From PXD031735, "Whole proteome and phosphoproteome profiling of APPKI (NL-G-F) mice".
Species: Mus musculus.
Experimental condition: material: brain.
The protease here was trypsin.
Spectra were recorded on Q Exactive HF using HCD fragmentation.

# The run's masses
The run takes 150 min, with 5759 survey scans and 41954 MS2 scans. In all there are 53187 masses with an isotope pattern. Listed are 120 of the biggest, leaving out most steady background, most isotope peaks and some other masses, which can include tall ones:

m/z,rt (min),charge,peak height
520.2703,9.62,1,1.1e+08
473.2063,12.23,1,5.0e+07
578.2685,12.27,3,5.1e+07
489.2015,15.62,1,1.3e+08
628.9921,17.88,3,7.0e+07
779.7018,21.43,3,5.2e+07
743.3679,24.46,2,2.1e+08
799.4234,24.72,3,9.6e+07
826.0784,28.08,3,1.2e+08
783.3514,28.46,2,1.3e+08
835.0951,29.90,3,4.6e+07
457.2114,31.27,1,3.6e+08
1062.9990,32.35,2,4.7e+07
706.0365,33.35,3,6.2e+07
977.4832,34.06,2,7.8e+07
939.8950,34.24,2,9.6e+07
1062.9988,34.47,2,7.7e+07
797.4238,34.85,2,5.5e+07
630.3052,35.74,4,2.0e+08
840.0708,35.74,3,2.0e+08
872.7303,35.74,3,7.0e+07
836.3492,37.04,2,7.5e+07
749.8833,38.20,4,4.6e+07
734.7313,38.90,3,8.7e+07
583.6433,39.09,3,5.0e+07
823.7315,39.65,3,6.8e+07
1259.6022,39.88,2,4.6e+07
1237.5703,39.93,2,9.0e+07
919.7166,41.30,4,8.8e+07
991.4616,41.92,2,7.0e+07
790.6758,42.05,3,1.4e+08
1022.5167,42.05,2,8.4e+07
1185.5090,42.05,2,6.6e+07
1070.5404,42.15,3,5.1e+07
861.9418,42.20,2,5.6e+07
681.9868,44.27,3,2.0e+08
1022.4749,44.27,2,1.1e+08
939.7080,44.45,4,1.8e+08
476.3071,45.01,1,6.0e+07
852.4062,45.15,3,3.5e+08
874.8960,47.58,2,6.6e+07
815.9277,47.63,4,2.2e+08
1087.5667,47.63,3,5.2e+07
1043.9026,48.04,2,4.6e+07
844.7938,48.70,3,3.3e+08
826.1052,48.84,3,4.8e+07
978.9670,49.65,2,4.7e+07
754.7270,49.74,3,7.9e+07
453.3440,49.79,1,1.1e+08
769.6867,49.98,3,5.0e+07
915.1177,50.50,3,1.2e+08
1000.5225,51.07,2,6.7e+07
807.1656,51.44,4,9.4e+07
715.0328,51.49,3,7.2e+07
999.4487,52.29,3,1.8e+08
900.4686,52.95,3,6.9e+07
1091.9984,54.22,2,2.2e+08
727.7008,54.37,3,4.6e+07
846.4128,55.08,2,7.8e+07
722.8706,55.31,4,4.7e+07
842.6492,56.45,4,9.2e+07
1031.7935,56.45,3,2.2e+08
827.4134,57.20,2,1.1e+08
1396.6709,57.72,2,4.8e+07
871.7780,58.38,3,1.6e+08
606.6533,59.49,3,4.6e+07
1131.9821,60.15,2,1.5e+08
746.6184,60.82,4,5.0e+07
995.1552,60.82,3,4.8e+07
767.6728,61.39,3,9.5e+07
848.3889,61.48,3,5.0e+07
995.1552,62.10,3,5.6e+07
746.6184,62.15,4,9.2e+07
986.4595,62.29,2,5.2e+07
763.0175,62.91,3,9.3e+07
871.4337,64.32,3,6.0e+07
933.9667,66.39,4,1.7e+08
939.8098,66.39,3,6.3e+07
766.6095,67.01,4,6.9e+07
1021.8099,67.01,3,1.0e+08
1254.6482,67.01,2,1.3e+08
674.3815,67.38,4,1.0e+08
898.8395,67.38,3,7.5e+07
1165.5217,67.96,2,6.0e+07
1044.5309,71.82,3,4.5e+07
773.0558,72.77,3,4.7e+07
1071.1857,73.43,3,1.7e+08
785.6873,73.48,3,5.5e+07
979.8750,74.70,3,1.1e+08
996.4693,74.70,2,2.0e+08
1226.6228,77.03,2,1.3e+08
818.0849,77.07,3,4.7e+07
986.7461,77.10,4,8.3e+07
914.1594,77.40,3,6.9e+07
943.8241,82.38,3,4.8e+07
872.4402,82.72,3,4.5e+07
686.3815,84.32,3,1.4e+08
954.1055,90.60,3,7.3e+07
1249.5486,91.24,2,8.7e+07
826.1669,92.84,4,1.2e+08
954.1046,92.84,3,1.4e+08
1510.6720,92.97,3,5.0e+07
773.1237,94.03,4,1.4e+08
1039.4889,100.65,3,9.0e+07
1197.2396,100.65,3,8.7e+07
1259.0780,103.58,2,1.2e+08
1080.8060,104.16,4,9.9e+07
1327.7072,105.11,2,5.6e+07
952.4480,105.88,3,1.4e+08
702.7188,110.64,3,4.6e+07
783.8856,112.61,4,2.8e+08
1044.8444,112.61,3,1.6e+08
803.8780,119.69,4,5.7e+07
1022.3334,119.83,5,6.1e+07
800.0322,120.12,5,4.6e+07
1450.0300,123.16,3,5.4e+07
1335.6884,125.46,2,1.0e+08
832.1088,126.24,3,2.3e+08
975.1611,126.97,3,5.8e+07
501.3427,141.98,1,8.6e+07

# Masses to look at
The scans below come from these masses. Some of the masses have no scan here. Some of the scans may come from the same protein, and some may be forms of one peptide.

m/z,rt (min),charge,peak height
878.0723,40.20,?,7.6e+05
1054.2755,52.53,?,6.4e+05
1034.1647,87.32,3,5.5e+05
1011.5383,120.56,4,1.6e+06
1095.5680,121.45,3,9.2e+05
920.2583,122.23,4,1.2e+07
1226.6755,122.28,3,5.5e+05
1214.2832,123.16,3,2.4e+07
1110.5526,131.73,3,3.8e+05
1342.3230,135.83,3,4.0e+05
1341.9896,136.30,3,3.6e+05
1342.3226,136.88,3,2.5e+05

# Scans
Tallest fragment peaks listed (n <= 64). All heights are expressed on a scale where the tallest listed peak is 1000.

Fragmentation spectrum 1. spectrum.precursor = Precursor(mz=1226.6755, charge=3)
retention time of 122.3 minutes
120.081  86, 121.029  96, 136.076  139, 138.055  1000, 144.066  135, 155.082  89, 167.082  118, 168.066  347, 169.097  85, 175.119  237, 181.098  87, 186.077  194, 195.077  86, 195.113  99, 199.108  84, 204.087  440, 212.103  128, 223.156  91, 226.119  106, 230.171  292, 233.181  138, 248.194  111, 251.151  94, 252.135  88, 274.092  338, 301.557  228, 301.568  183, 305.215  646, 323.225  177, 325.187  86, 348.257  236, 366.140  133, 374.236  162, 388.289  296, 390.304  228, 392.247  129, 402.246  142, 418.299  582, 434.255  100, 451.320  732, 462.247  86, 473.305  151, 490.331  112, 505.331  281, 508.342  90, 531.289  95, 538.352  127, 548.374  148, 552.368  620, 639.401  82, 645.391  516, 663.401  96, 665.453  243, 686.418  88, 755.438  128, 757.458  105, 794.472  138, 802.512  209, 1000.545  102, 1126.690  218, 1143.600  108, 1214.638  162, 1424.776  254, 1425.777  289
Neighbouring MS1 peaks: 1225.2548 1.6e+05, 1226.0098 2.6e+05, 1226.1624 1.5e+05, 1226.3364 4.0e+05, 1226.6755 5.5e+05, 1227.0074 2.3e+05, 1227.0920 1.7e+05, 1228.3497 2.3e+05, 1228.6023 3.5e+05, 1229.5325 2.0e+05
Proposed peptides:
  [TMTpro]-LSAS[Phospho]PQEVGK[TMTpro]PYLESFQPNLHITK[TMTpro] isolated at M+2 | 85%
From: Reticulon-4 (Rtn4, Q99P72)
Fragment matches: Imm-F at 120.081; Imm-Y at 136.076; cleaved tag at 305.215; int. PNL at 325.187; a1 at 390.304; b1 at 418.299; y1 at 451.320; int. PNLH at 462.247; b2 at 505.331; a3 at 548.374; y2 at 552.368; b4-98 at 645.391; y3 at 665.453; b10-98^2 at 794.472; y4 at 802.512; y7 at 1126.690

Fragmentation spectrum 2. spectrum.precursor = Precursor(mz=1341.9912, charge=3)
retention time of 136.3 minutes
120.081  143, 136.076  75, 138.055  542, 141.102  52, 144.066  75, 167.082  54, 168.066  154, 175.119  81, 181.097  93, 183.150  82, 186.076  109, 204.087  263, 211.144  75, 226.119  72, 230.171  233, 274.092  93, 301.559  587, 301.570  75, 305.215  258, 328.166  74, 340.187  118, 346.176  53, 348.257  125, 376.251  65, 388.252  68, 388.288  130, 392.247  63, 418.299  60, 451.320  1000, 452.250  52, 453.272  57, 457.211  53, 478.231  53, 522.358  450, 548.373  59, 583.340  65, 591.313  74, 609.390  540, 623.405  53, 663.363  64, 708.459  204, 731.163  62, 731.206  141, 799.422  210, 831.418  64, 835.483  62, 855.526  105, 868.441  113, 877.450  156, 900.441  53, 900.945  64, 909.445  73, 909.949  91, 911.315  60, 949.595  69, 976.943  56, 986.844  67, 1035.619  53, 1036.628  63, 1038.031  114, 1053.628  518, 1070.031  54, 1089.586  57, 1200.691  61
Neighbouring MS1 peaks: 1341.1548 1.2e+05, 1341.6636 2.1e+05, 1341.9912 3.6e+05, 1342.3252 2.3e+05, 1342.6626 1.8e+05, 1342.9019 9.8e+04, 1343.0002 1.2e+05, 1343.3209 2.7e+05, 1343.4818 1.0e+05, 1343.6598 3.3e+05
Proposed peptides:
  [TMTpro]-M[Oxidation]K[TMTpro]ESETFS[Phospho]DSS[Phospho]PIEIIDEFPTFVSAK[TMTpro] isolated at M+1 | 20%
  [TMTpro]-M[Oxidation]K[TMTpro]ES[Phospho]ETFSDSS[Phospho]PIEIIDEFPTFVSAK[TMTpro] isolated at M+1 | 20%
  [TMTpro]-M[Oxidation]K[TMTpro]ESET[Phospho]FSDSS[Phospho]PIEIIDEFPTFVSAK[TMTpro] isolated at M+1 | 20%
  [TMTpro]-M[Oxidation]K[TMTpro]ES[Phospho]ETFSDS[Phospho]SPIEIIDEFPTFVSAK[TMTpro] isolated at M+1 | 5%
Positional isomers that this scan does not fully resolve.
From: Reticulon-4 (Rtn4, Q99P72), if the peptide is right
Fragment matches (top candidate): Imm-F at 120.081; cleaved tag at 305.215; int. FPT-18 at 328.166; int. PIE at 340.187; int. FPT at 346.176; y1 at 451.320; b1 at 452.250; int. PIEI at 453.272; y2 at 522.358; y3 at 609.390; y4 at 708.459; b9-98^2 at 831.418; y5 at 855.526; b3-64 at 949.595; y7-18 at 1035.619; b4-64 at 1036.628; y7 at 1053.628; y8 at 1200.691

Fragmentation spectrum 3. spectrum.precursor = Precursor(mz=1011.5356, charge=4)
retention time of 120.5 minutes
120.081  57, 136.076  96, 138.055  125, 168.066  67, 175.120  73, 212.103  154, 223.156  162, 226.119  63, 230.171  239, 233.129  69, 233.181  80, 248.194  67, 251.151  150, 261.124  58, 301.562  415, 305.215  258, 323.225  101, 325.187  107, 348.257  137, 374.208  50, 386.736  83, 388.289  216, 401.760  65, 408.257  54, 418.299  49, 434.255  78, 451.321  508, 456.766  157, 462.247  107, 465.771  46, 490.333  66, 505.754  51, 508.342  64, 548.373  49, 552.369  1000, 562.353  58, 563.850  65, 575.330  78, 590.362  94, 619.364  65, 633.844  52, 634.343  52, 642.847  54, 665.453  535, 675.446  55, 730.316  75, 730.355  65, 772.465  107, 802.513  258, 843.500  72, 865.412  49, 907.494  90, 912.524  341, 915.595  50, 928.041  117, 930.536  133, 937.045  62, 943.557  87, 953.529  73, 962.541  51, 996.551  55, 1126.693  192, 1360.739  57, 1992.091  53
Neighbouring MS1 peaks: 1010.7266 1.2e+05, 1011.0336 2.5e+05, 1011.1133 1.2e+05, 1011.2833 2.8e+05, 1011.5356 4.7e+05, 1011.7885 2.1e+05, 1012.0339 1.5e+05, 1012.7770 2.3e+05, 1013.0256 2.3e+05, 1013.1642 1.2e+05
Proposed peptides:
  [TMTpro]-ERLS[Phospho]ASPQEVGK[TMTpro]PYLES[Phospho]FQPNLHITK[TMTpro] isolated at M+2 | 45%
  [TMTpro]-ERLS[Phospho]ASPQEVGK[TMTpro]PY[Phospho]LESFQPNLHITK[TMTpro] isolated at M+2 | 30%
  [TMTpro]-ERLSAS[Phospho]PQEVGK[TMTpro]PYLES[Phospho]FQPNLHITK[TMTpro] isolated at M+2 | 10%
  [TMTpro]-ERLSAS[Phospho]PQEVGK[TMTpro]PY[Phospho]LESFQPNLHITK[TMTpro] isolated at M+2 | 10%
Positional isomers that this scan does not fully resolve.
From: Reticulon-4 (Rtn4, Q99P72)
Fragment matches (top candidate): Imm-F at 120.081; Imm-Y at 136.076; int. PN at 212.103; int. LH-28 at 223.156; int. PQ at 226.119; int. PY-28 at 233.129; int. LH at 251.151; int. PY at 261.124; cleaved tag at 305.215; int. PNL at 325.187; int. PYL at 374.208; b4-98^2 at 386.736; y4^2 at 401.760; b1 at 434.255; y1 at 451.321; int. PNLH at 462.247; b6-98^2 at 465.771; int. GK[TMTpro] at 490.333; b6-18^2 at 505.754; y2 at 552.369; y7^2 at 563.850; int. PNLHI at 575.330; b2 at 590.362; y8-17^2 at 619.364; b9-98^2 at 642.847; y3 at 665.453; a3 at 675.446; b4-98 at 772.465; y4 at 802.513; b5-98 at 843.500; y5 at 915.595; b6-98 at 930.536; b12-98^2 at 937.045; int. PQEVGK[TMTpro] at 943.557; y7 at 1126.693

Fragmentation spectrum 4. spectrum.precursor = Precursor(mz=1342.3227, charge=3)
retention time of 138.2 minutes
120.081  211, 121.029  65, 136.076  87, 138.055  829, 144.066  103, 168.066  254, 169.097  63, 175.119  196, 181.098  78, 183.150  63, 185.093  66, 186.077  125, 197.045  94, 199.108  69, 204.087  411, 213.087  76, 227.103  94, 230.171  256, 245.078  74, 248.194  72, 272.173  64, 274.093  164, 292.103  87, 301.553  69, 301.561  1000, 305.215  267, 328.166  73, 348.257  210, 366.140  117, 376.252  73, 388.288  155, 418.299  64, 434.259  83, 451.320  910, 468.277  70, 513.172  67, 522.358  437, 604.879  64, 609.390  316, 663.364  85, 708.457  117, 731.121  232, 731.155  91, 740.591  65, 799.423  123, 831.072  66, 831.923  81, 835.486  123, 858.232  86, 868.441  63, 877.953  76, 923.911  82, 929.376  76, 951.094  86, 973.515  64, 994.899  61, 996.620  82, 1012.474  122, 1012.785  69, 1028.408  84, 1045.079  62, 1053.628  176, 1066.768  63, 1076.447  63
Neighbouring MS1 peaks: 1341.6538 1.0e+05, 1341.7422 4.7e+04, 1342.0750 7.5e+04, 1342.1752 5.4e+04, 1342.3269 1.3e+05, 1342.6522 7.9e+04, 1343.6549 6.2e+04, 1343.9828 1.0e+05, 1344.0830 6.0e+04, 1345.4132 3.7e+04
Proposed peptides:
  [TMTpro]-M[Oxidation]K[TMTpro]ESETFS[Phospho]DSS[Phospho]PIEIIDEFPTFVSAK[TMTpro] isolated at M+2 | 10%
  [TMTpro]-M[Oxidation]K[TMTpro]ESETFSDS[Phospho]S[Phospho]PIEIIDEFPTFVSAK[TMTpro] isolated at M+2 | 10%
  [TMTpro]-M[Oxidation]K[TMTpro]ES[Phospho]ETFSDSS[Phospho]PIEIIDEFPTFVSAK[TMTpro] isolated at M+2 | 10%
  [TMTpro]-M[Oxidation]K[TMTpro]ESET[Phospho]FSDSS[Phospho]PIEIIDEFPTFVSAK[TMTpro] isolated at M+2 | 10%
Positional isomers that this scan does not fully resolve.
From: Reticulon-4 (Rtn4, Q99P72), if the peptide is right
Fragment matches (top candidate): Imm-F at 120.081; cleaved tag at 305.215; y1 at 451.320; y2 at 522.358; y3 at 609.390; y4 at 708.457; y7 at 1053.628

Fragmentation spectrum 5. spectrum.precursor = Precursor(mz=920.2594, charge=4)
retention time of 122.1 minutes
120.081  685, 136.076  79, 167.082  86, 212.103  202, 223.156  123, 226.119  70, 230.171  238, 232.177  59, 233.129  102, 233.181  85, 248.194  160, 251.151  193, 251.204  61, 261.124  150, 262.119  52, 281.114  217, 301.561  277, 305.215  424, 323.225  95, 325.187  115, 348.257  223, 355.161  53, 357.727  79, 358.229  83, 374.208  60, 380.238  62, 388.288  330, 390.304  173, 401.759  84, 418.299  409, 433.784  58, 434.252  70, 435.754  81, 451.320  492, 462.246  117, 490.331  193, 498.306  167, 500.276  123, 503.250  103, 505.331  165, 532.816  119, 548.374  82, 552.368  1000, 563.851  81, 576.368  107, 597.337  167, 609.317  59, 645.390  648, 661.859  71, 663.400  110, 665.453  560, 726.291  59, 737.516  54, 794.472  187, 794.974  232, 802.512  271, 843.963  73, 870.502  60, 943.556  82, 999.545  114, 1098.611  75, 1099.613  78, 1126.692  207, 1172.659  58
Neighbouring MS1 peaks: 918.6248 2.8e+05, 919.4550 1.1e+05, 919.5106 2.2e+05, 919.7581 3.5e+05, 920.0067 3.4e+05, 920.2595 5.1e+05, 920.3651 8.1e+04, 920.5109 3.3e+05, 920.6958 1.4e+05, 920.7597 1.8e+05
Proposed peptides:
  [TMTpro]-LSAS[Phospho]PQEVGK[TMTpro]PYLESFQPNLHITK[TMTpro] isolated at M+2 | 98%
From: Reticulon-4 (Rtn4, Q99P72)
Fragment matches: Imm-F at 120.081; Imm-Y at 136.076; int. PN at 212.103; int. LH-28 at 223.156; int. PQ at 226.119; int. PY-28 at 233.129; int. LH at 251.151; int. PY at 261.124; cleaved tag at 305.215; int. PNL at 325.187; int. PQE at 355.161; int. PYL at 374.208; a1 at 390.304; y4^2 at 401.759; b1 at 418.299; y1 at 451.320; int. PNLH at 462.246; int. GK[TMTpro] at 490.331; int. PYLE at 503.250; b2 at 505.331; a3 at 548.374; y2 at 552.368; y7^2 at 563.851; b3 at 576.368; b4-98 at 645.390; y3 at 665.453; b10-98^2 at 794.472; b10-98^2 iso1 at 794.974; y4 at 802.512; b6-98 at 870.502; int. PQEVGK[TMTpro] at 943.556; b7-98 at 999.545; b8-98 at 1098.611; b8-98 iso1 at 1099.613; y7 at 1126.692

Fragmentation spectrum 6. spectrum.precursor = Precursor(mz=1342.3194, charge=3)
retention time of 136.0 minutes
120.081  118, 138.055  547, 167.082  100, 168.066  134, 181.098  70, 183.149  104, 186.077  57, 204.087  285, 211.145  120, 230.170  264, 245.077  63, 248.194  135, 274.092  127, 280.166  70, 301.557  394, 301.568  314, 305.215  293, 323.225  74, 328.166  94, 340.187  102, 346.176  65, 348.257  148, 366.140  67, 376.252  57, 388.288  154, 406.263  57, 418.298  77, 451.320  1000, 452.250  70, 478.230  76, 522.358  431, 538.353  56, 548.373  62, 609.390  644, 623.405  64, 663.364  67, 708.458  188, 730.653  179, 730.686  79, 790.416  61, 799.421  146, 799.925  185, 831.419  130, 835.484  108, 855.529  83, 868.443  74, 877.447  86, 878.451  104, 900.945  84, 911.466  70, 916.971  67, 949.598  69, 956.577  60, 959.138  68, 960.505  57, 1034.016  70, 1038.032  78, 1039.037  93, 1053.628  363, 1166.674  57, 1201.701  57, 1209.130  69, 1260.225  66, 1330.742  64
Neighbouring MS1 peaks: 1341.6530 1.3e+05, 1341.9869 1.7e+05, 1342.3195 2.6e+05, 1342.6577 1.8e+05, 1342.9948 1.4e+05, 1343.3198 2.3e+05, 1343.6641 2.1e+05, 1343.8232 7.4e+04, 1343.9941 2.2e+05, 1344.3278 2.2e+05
Proposed peptides:
  [TMTpro]-M[Oxidation]K[TMTpro]ESETFS[Phospho]DSS[Phospho]PIEIIDEFPTFVSAK[TMTpro] isolated at M+2 | 25%
  [TMTpro]-M[Oxidation]K[TMTpro]ES[Phospho]ETFSDSS[Phospho]PIEIIDEFPTFVSAK[TMTpro] isolated at M+2 | 20%
  [TMTpro]-M[Oxidation]K[TMTpro]ESET[Phospho]FSDSS[Phospho]PIEIIDEFPTFVSAK[TMTpro] isolated at M+2 | 20%
  [TMTpro]-M[Oxidation]K[TMTpro]ESETFS[Phospho]DS[Phospho]SPIEIIDEFPTFVSAK[TMTpro] isolated at M+2 | 5%
Positional isomers that this scan does not fully resolve.
From: Reticulon-4 (Rtn4, Q99P72), if the peptide is right
Fragment matches (top candidate): Imm-F at 120.081; cleaved tag at 305.215; int. FPT-18 at 328.166; int. PIE at 340.187; int. FPT at 346.176; y1 at 451.320; b1 at 452.250; y2 at 522.358; y3 at 609.390; y4 at 708.458; b9-98^2 at 831.419; y5 at 855.529; b3-64 at 949.598; y6 at 956.577; y7 at 1053.628

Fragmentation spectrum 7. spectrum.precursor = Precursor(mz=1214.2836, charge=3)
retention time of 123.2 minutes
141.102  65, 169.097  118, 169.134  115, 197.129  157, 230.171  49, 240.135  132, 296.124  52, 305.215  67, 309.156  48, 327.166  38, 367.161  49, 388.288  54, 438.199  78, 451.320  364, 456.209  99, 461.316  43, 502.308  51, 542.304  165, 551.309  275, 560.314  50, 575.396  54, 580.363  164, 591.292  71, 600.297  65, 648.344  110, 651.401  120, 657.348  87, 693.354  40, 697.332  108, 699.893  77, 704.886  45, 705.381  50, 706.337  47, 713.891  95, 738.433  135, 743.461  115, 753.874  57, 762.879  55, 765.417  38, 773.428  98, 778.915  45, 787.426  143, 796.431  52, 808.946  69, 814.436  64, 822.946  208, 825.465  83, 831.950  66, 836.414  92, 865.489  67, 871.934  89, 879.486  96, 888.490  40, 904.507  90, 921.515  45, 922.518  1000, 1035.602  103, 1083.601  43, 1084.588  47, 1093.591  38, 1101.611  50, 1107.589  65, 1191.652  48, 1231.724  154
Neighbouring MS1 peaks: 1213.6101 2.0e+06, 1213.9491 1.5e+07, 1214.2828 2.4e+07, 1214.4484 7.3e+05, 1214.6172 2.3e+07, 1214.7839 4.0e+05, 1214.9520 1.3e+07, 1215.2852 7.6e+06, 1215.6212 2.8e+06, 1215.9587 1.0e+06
Proposed peptides:
  [TMTpro]-RRGS[Phospho]GSVDET[Phospho]LFALPAASEPVIPSSAEK[TMTpro] isolated at M+1 | 55%
  [TMTpro]-RRGSGS[Phospho]VDET[Phospho]LFALPAASEPVIPSSAEK[TMTpro] isolated at M+1 | 35%
Positional isomers that this scan does not fully resolve.
From: Reticulon-4 (Rtn4, Q99P72)
Fragment matches (top candidate): int. PA-28 at 141.102; int. PA at 169.097; int. PV-28 at 169.134; int. PV at 197.129; int. PAA at 240.135; cleaved tag at 305.215; int. PAAS at 327.166; y1 at 451.320; int. PAASE at 456.209; b1 at 461.316; b8-98^2 at 551.309; y2 at 580.363; b8-18^2 at 591.292; b8^2 at 600.297; y3 at 651.401; b10-98^2 at 706.337; y4 at 738.433; b4-98 at 743.461; b11-98^2 at 762.879; y5 at 825.465; b12-98^2 at 836.414; b13-98^2 at 871.934; y6-18 at 904.507; y6 at 922.518; y7 at 1035.602; b8-98 at 1101.611; y9 at 1231.724

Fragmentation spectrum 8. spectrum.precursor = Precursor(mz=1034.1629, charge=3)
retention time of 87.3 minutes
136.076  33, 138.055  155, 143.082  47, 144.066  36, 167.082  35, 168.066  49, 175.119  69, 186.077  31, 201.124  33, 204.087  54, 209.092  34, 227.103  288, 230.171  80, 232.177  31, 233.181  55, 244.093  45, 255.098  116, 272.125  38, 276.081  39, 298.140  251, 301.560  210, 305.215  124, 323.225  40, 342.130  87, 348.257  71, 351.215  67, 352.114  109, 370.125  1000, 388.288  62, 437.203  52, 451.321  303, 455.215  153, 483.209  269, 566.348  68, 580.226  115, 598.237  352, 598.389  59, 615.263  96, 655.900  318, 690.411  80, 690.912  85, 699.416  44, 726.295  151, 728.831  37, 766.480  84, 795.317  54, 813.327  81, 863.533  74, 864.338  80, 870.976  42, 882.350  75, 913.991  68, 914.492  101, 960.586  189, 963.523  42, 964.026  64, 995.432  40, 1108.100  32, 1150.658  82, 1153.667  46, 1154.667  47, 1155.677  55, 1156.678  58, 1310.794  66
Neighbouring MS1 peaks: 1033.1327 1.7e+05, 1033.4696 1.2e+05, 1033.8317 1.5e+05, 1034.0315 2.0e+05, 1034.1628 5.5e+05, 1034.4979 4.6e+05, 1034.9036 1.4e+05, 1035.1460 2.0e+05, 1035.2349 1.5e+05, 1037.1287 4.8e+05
Proposed peptides:
  [Acetyl]-M[Oxidation]EDIDQSSLVSSSADS[Phospho]PPRPPPAFK[TMTpro] | 45%
  [Acetyl]-M[Oxidation]EDIDQSSLVS[Phospho]SSADSPPRPPPAFK[TMTpro] | 15%
  [Acetyl]-M[Oxidation]EDIDQSSLVSS[Phospho]SADSPPRPPPAFK[TMTpro] | 15%
  [Acetyl]-M[Oxidation]EDIDQSSLVSSS[Phospho]ADSPPRPPPAFK[TMTpro] | 10%
Positional isomers that this scan does not fully resolve.
From: Reticulon-4 (Rtn4, Q99P72)
Fragment matches (top candidate): b2-64 at 255.098; cleaved tag at 305.215; b3-64 at 370.125; y1 at 451.321; b4-64 at 483.209; b5-64 at 598.237; y2 at 598.389; y9^2 at 655.900; y10-98^2 at 690.411; y10-98^2 iso1 at 690.912; b6-64 at 726.295; y4 at 766.480; b7-64 at 813.327; y5 at 863.533; y15-98^2 at 913.991; y15-98^2 iso1 at 914.492; y6 at 960.586; y16-98^2 at 963.523; y16-98^2 iso1 at 964.026; y9 at 1310.794

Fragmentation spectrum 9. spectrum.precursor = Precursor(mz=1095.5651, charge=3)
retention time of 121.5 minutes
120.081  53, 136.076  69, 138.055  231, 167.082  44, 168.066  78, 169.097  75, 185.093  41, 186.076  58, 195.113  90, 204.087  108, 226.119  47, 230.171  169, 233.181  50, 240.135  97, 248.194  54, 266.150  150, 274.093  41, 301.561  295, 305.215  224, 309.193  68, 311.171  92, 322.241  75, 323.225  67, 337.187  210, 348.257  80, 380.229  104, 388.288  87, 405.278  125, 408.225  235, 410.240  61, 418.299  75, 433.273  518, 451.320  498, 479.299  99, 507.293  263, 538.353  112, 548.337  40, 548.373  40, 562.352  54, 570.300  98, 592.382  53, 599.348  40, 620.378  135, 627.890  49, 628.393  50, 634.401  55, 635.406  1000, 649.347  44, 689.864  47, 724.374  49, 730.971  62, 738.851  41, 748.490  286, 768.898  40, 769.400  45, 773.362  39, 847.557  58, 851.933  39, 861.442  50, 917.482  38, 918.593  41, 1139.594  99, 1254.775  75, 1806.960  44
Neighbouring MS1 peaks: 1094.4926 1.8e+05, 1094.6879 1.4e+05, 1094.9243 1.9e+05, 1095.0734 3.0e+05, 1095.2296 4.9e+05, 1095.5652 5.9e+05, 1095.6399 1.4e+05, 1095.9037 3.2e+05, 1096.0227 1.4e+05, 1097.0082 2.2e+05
Proposed peptides:
  [TMTpro]-QPS[Phospho]WERS[Phospho]PAASAPSLPPAAAVLPSK[TMTpro] isolated at M+1 | 80%
From: Reticulon-4 (Rtn4, Q99P72), if the peptide is right
Fragment matches: int. PAA at 240.135; int. PPA at 266.150; cleaved tag at 305.215; int. PAAA at 311.171; int. PPAA at 337.187; a1 at 405.278; int. PPAAA at 408.225; int. PAAAV at 410.240; b1 at 433.273; y1 at 451.320; int. PPAAAV at 507.293; y2 at 538.353; b3-98 at 599.348; y10^2 at 627.890; y10^2 iso1 at 628.393; y3 at 635.406; b10-98^2 at 738.851; y4 at 748.490; y5 at 847.557; y6 at 918.593; y10 at 1254.775

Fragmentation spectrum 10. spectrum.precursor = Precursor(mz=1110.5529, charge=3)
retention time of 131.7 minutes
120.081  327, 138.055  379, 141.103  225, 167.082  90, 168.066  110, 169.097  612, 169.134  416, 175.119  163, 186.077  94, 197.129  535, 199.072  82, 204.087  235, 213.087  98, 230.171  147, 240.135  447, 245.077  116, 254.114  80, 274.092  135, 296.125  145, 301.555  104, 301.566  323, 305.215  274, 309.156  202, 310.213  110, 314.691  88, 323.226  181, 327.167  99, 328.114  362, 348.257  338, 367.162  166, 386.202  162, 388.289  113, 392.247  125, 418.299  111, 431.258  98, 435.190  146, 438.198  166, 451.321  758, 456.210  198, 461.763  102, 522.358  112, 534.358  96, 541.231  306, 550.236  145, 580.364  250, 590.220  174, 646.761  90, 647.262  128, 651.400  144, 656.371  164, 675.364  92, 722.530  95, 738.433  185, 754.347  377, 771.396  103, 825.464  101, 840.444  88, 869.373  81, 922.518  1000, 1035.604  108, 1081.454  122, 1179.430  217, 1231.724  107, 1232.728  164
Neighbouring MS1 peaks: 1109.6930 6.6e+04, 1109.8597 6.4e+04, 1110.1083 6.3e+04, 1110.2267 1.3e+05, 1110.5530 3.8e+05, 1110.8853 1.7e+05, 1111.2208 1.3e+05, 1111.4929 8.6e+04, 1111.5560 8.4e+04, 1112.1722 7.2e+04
Proposed peptides:
  [TMTpro]-GS[Phospho]GS[Phospho]VDETLFALPAASEPVIPSSAEK[TMTpro] isolated at M+2 | 90%
From: Reticulon-4 (Rtn4, Q99P72)
Fragment matches: Imm-F at 120.081; int. PAA at 240.135; cleaved tag at 305.215; int. PVI at 310.213; int. PAAS at 327.167; b2-98 at 431.258; y1 at 451.321; int. PAASE at 456.210; y6^2 at 461.763; y2 at 580.364; y3 at 651.400; y4 at 738.433; b5-98 at 754.347; y5 at 825.464; b6-98 at 869.373; y6 at 922.518; y7 at 1035.604; b8-18 at 1179.430; y9 at 1231.724; y9 iso1 at 1232.728

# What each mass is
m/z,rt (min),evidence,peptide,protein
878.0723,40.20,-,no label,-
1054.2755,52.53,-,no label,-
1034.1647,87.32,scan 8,[Acetyl]-M[Oxidation]EDIDQSSLVSSSADS[Phospho]PPRPPPAFK[TMTpro] (site uncertain),Rtn4
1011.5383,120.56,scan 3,[TMTpro]-ERLS[Phospho]ASPQEVGK[TMTpro]PYLES[Phospho]FQPNLHITK[TMTpro] isolated at M+2 (site uncertain),Rtn4
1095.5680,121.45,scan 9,[TMTpro]-QPS[Phospho]WERS[Phospho]PAASAPSLPPAAAVLPSK[TMTpro] isolated at M+1 (uncertain),"Rtn4, if the peptide is right"
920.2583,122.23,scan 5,[TMTpro]-LSAS[Phospho]PQEVGK[TMTpro]PYLESFQPNLHITK[TMTpro] isolated at M+2,Rtn4
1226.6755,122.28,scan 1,[TMTpro]-LSAS[Phospho]PQEVGK[TMTpro]PYLESFQPNLHITK[TMTpro] isolated at M+2,Rtn4
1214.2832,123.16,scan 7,[TMTpro]-RRGS[Phospho]GSVDET[Phospho]LFALPAASEPVIPSSAEK[TMTpro] isolated at M+1 (site uncertain),Rtn4
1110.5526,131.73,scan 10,[TMTpro]-GS[Phospho]GS[Phospho]VDETLFALPAASEPVIPSSAEK[TMTpro] isolated at M+2,Rtn4
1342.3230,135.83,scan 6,[TMTpro]-M[Oxidation]K[TMTpro]ESETFS[Phospho]DSS[Phospho]PIEIIDEFPTFVSAK[TMTpro] isolated at M+2 (only a guess),"Rtn4, if the peptide is right"
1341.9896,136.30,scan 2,[TMTpro]-M[Oxidation]K[TMTpro]ESETFS[Phospho]DSS[Phospho]PIEIIDEFPTFVSAK[TMTpro] isolated at M+1 (only a guess),"Rtn4, if the peptide is right"
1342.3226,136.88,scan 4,[TMTpro]-M[Oxidation]K[TMTpro]ESETFS[Phospho]DSS[Phospho]PIEIIDEFPTFVSAK[TMTpro] isolated at M+2 (only a guess),"Rtn4, if the peptide is right"

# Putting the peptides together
- Scans 1, 3, 5, 7, 8 and 10: 5 peptides of Reticulon-4 (Rtn4, Q99P72). These scans cover residues 1-25, 162-189 and 763-788 of its 1162 residues. Scans 2, 4, 6 and 9 may belong here too.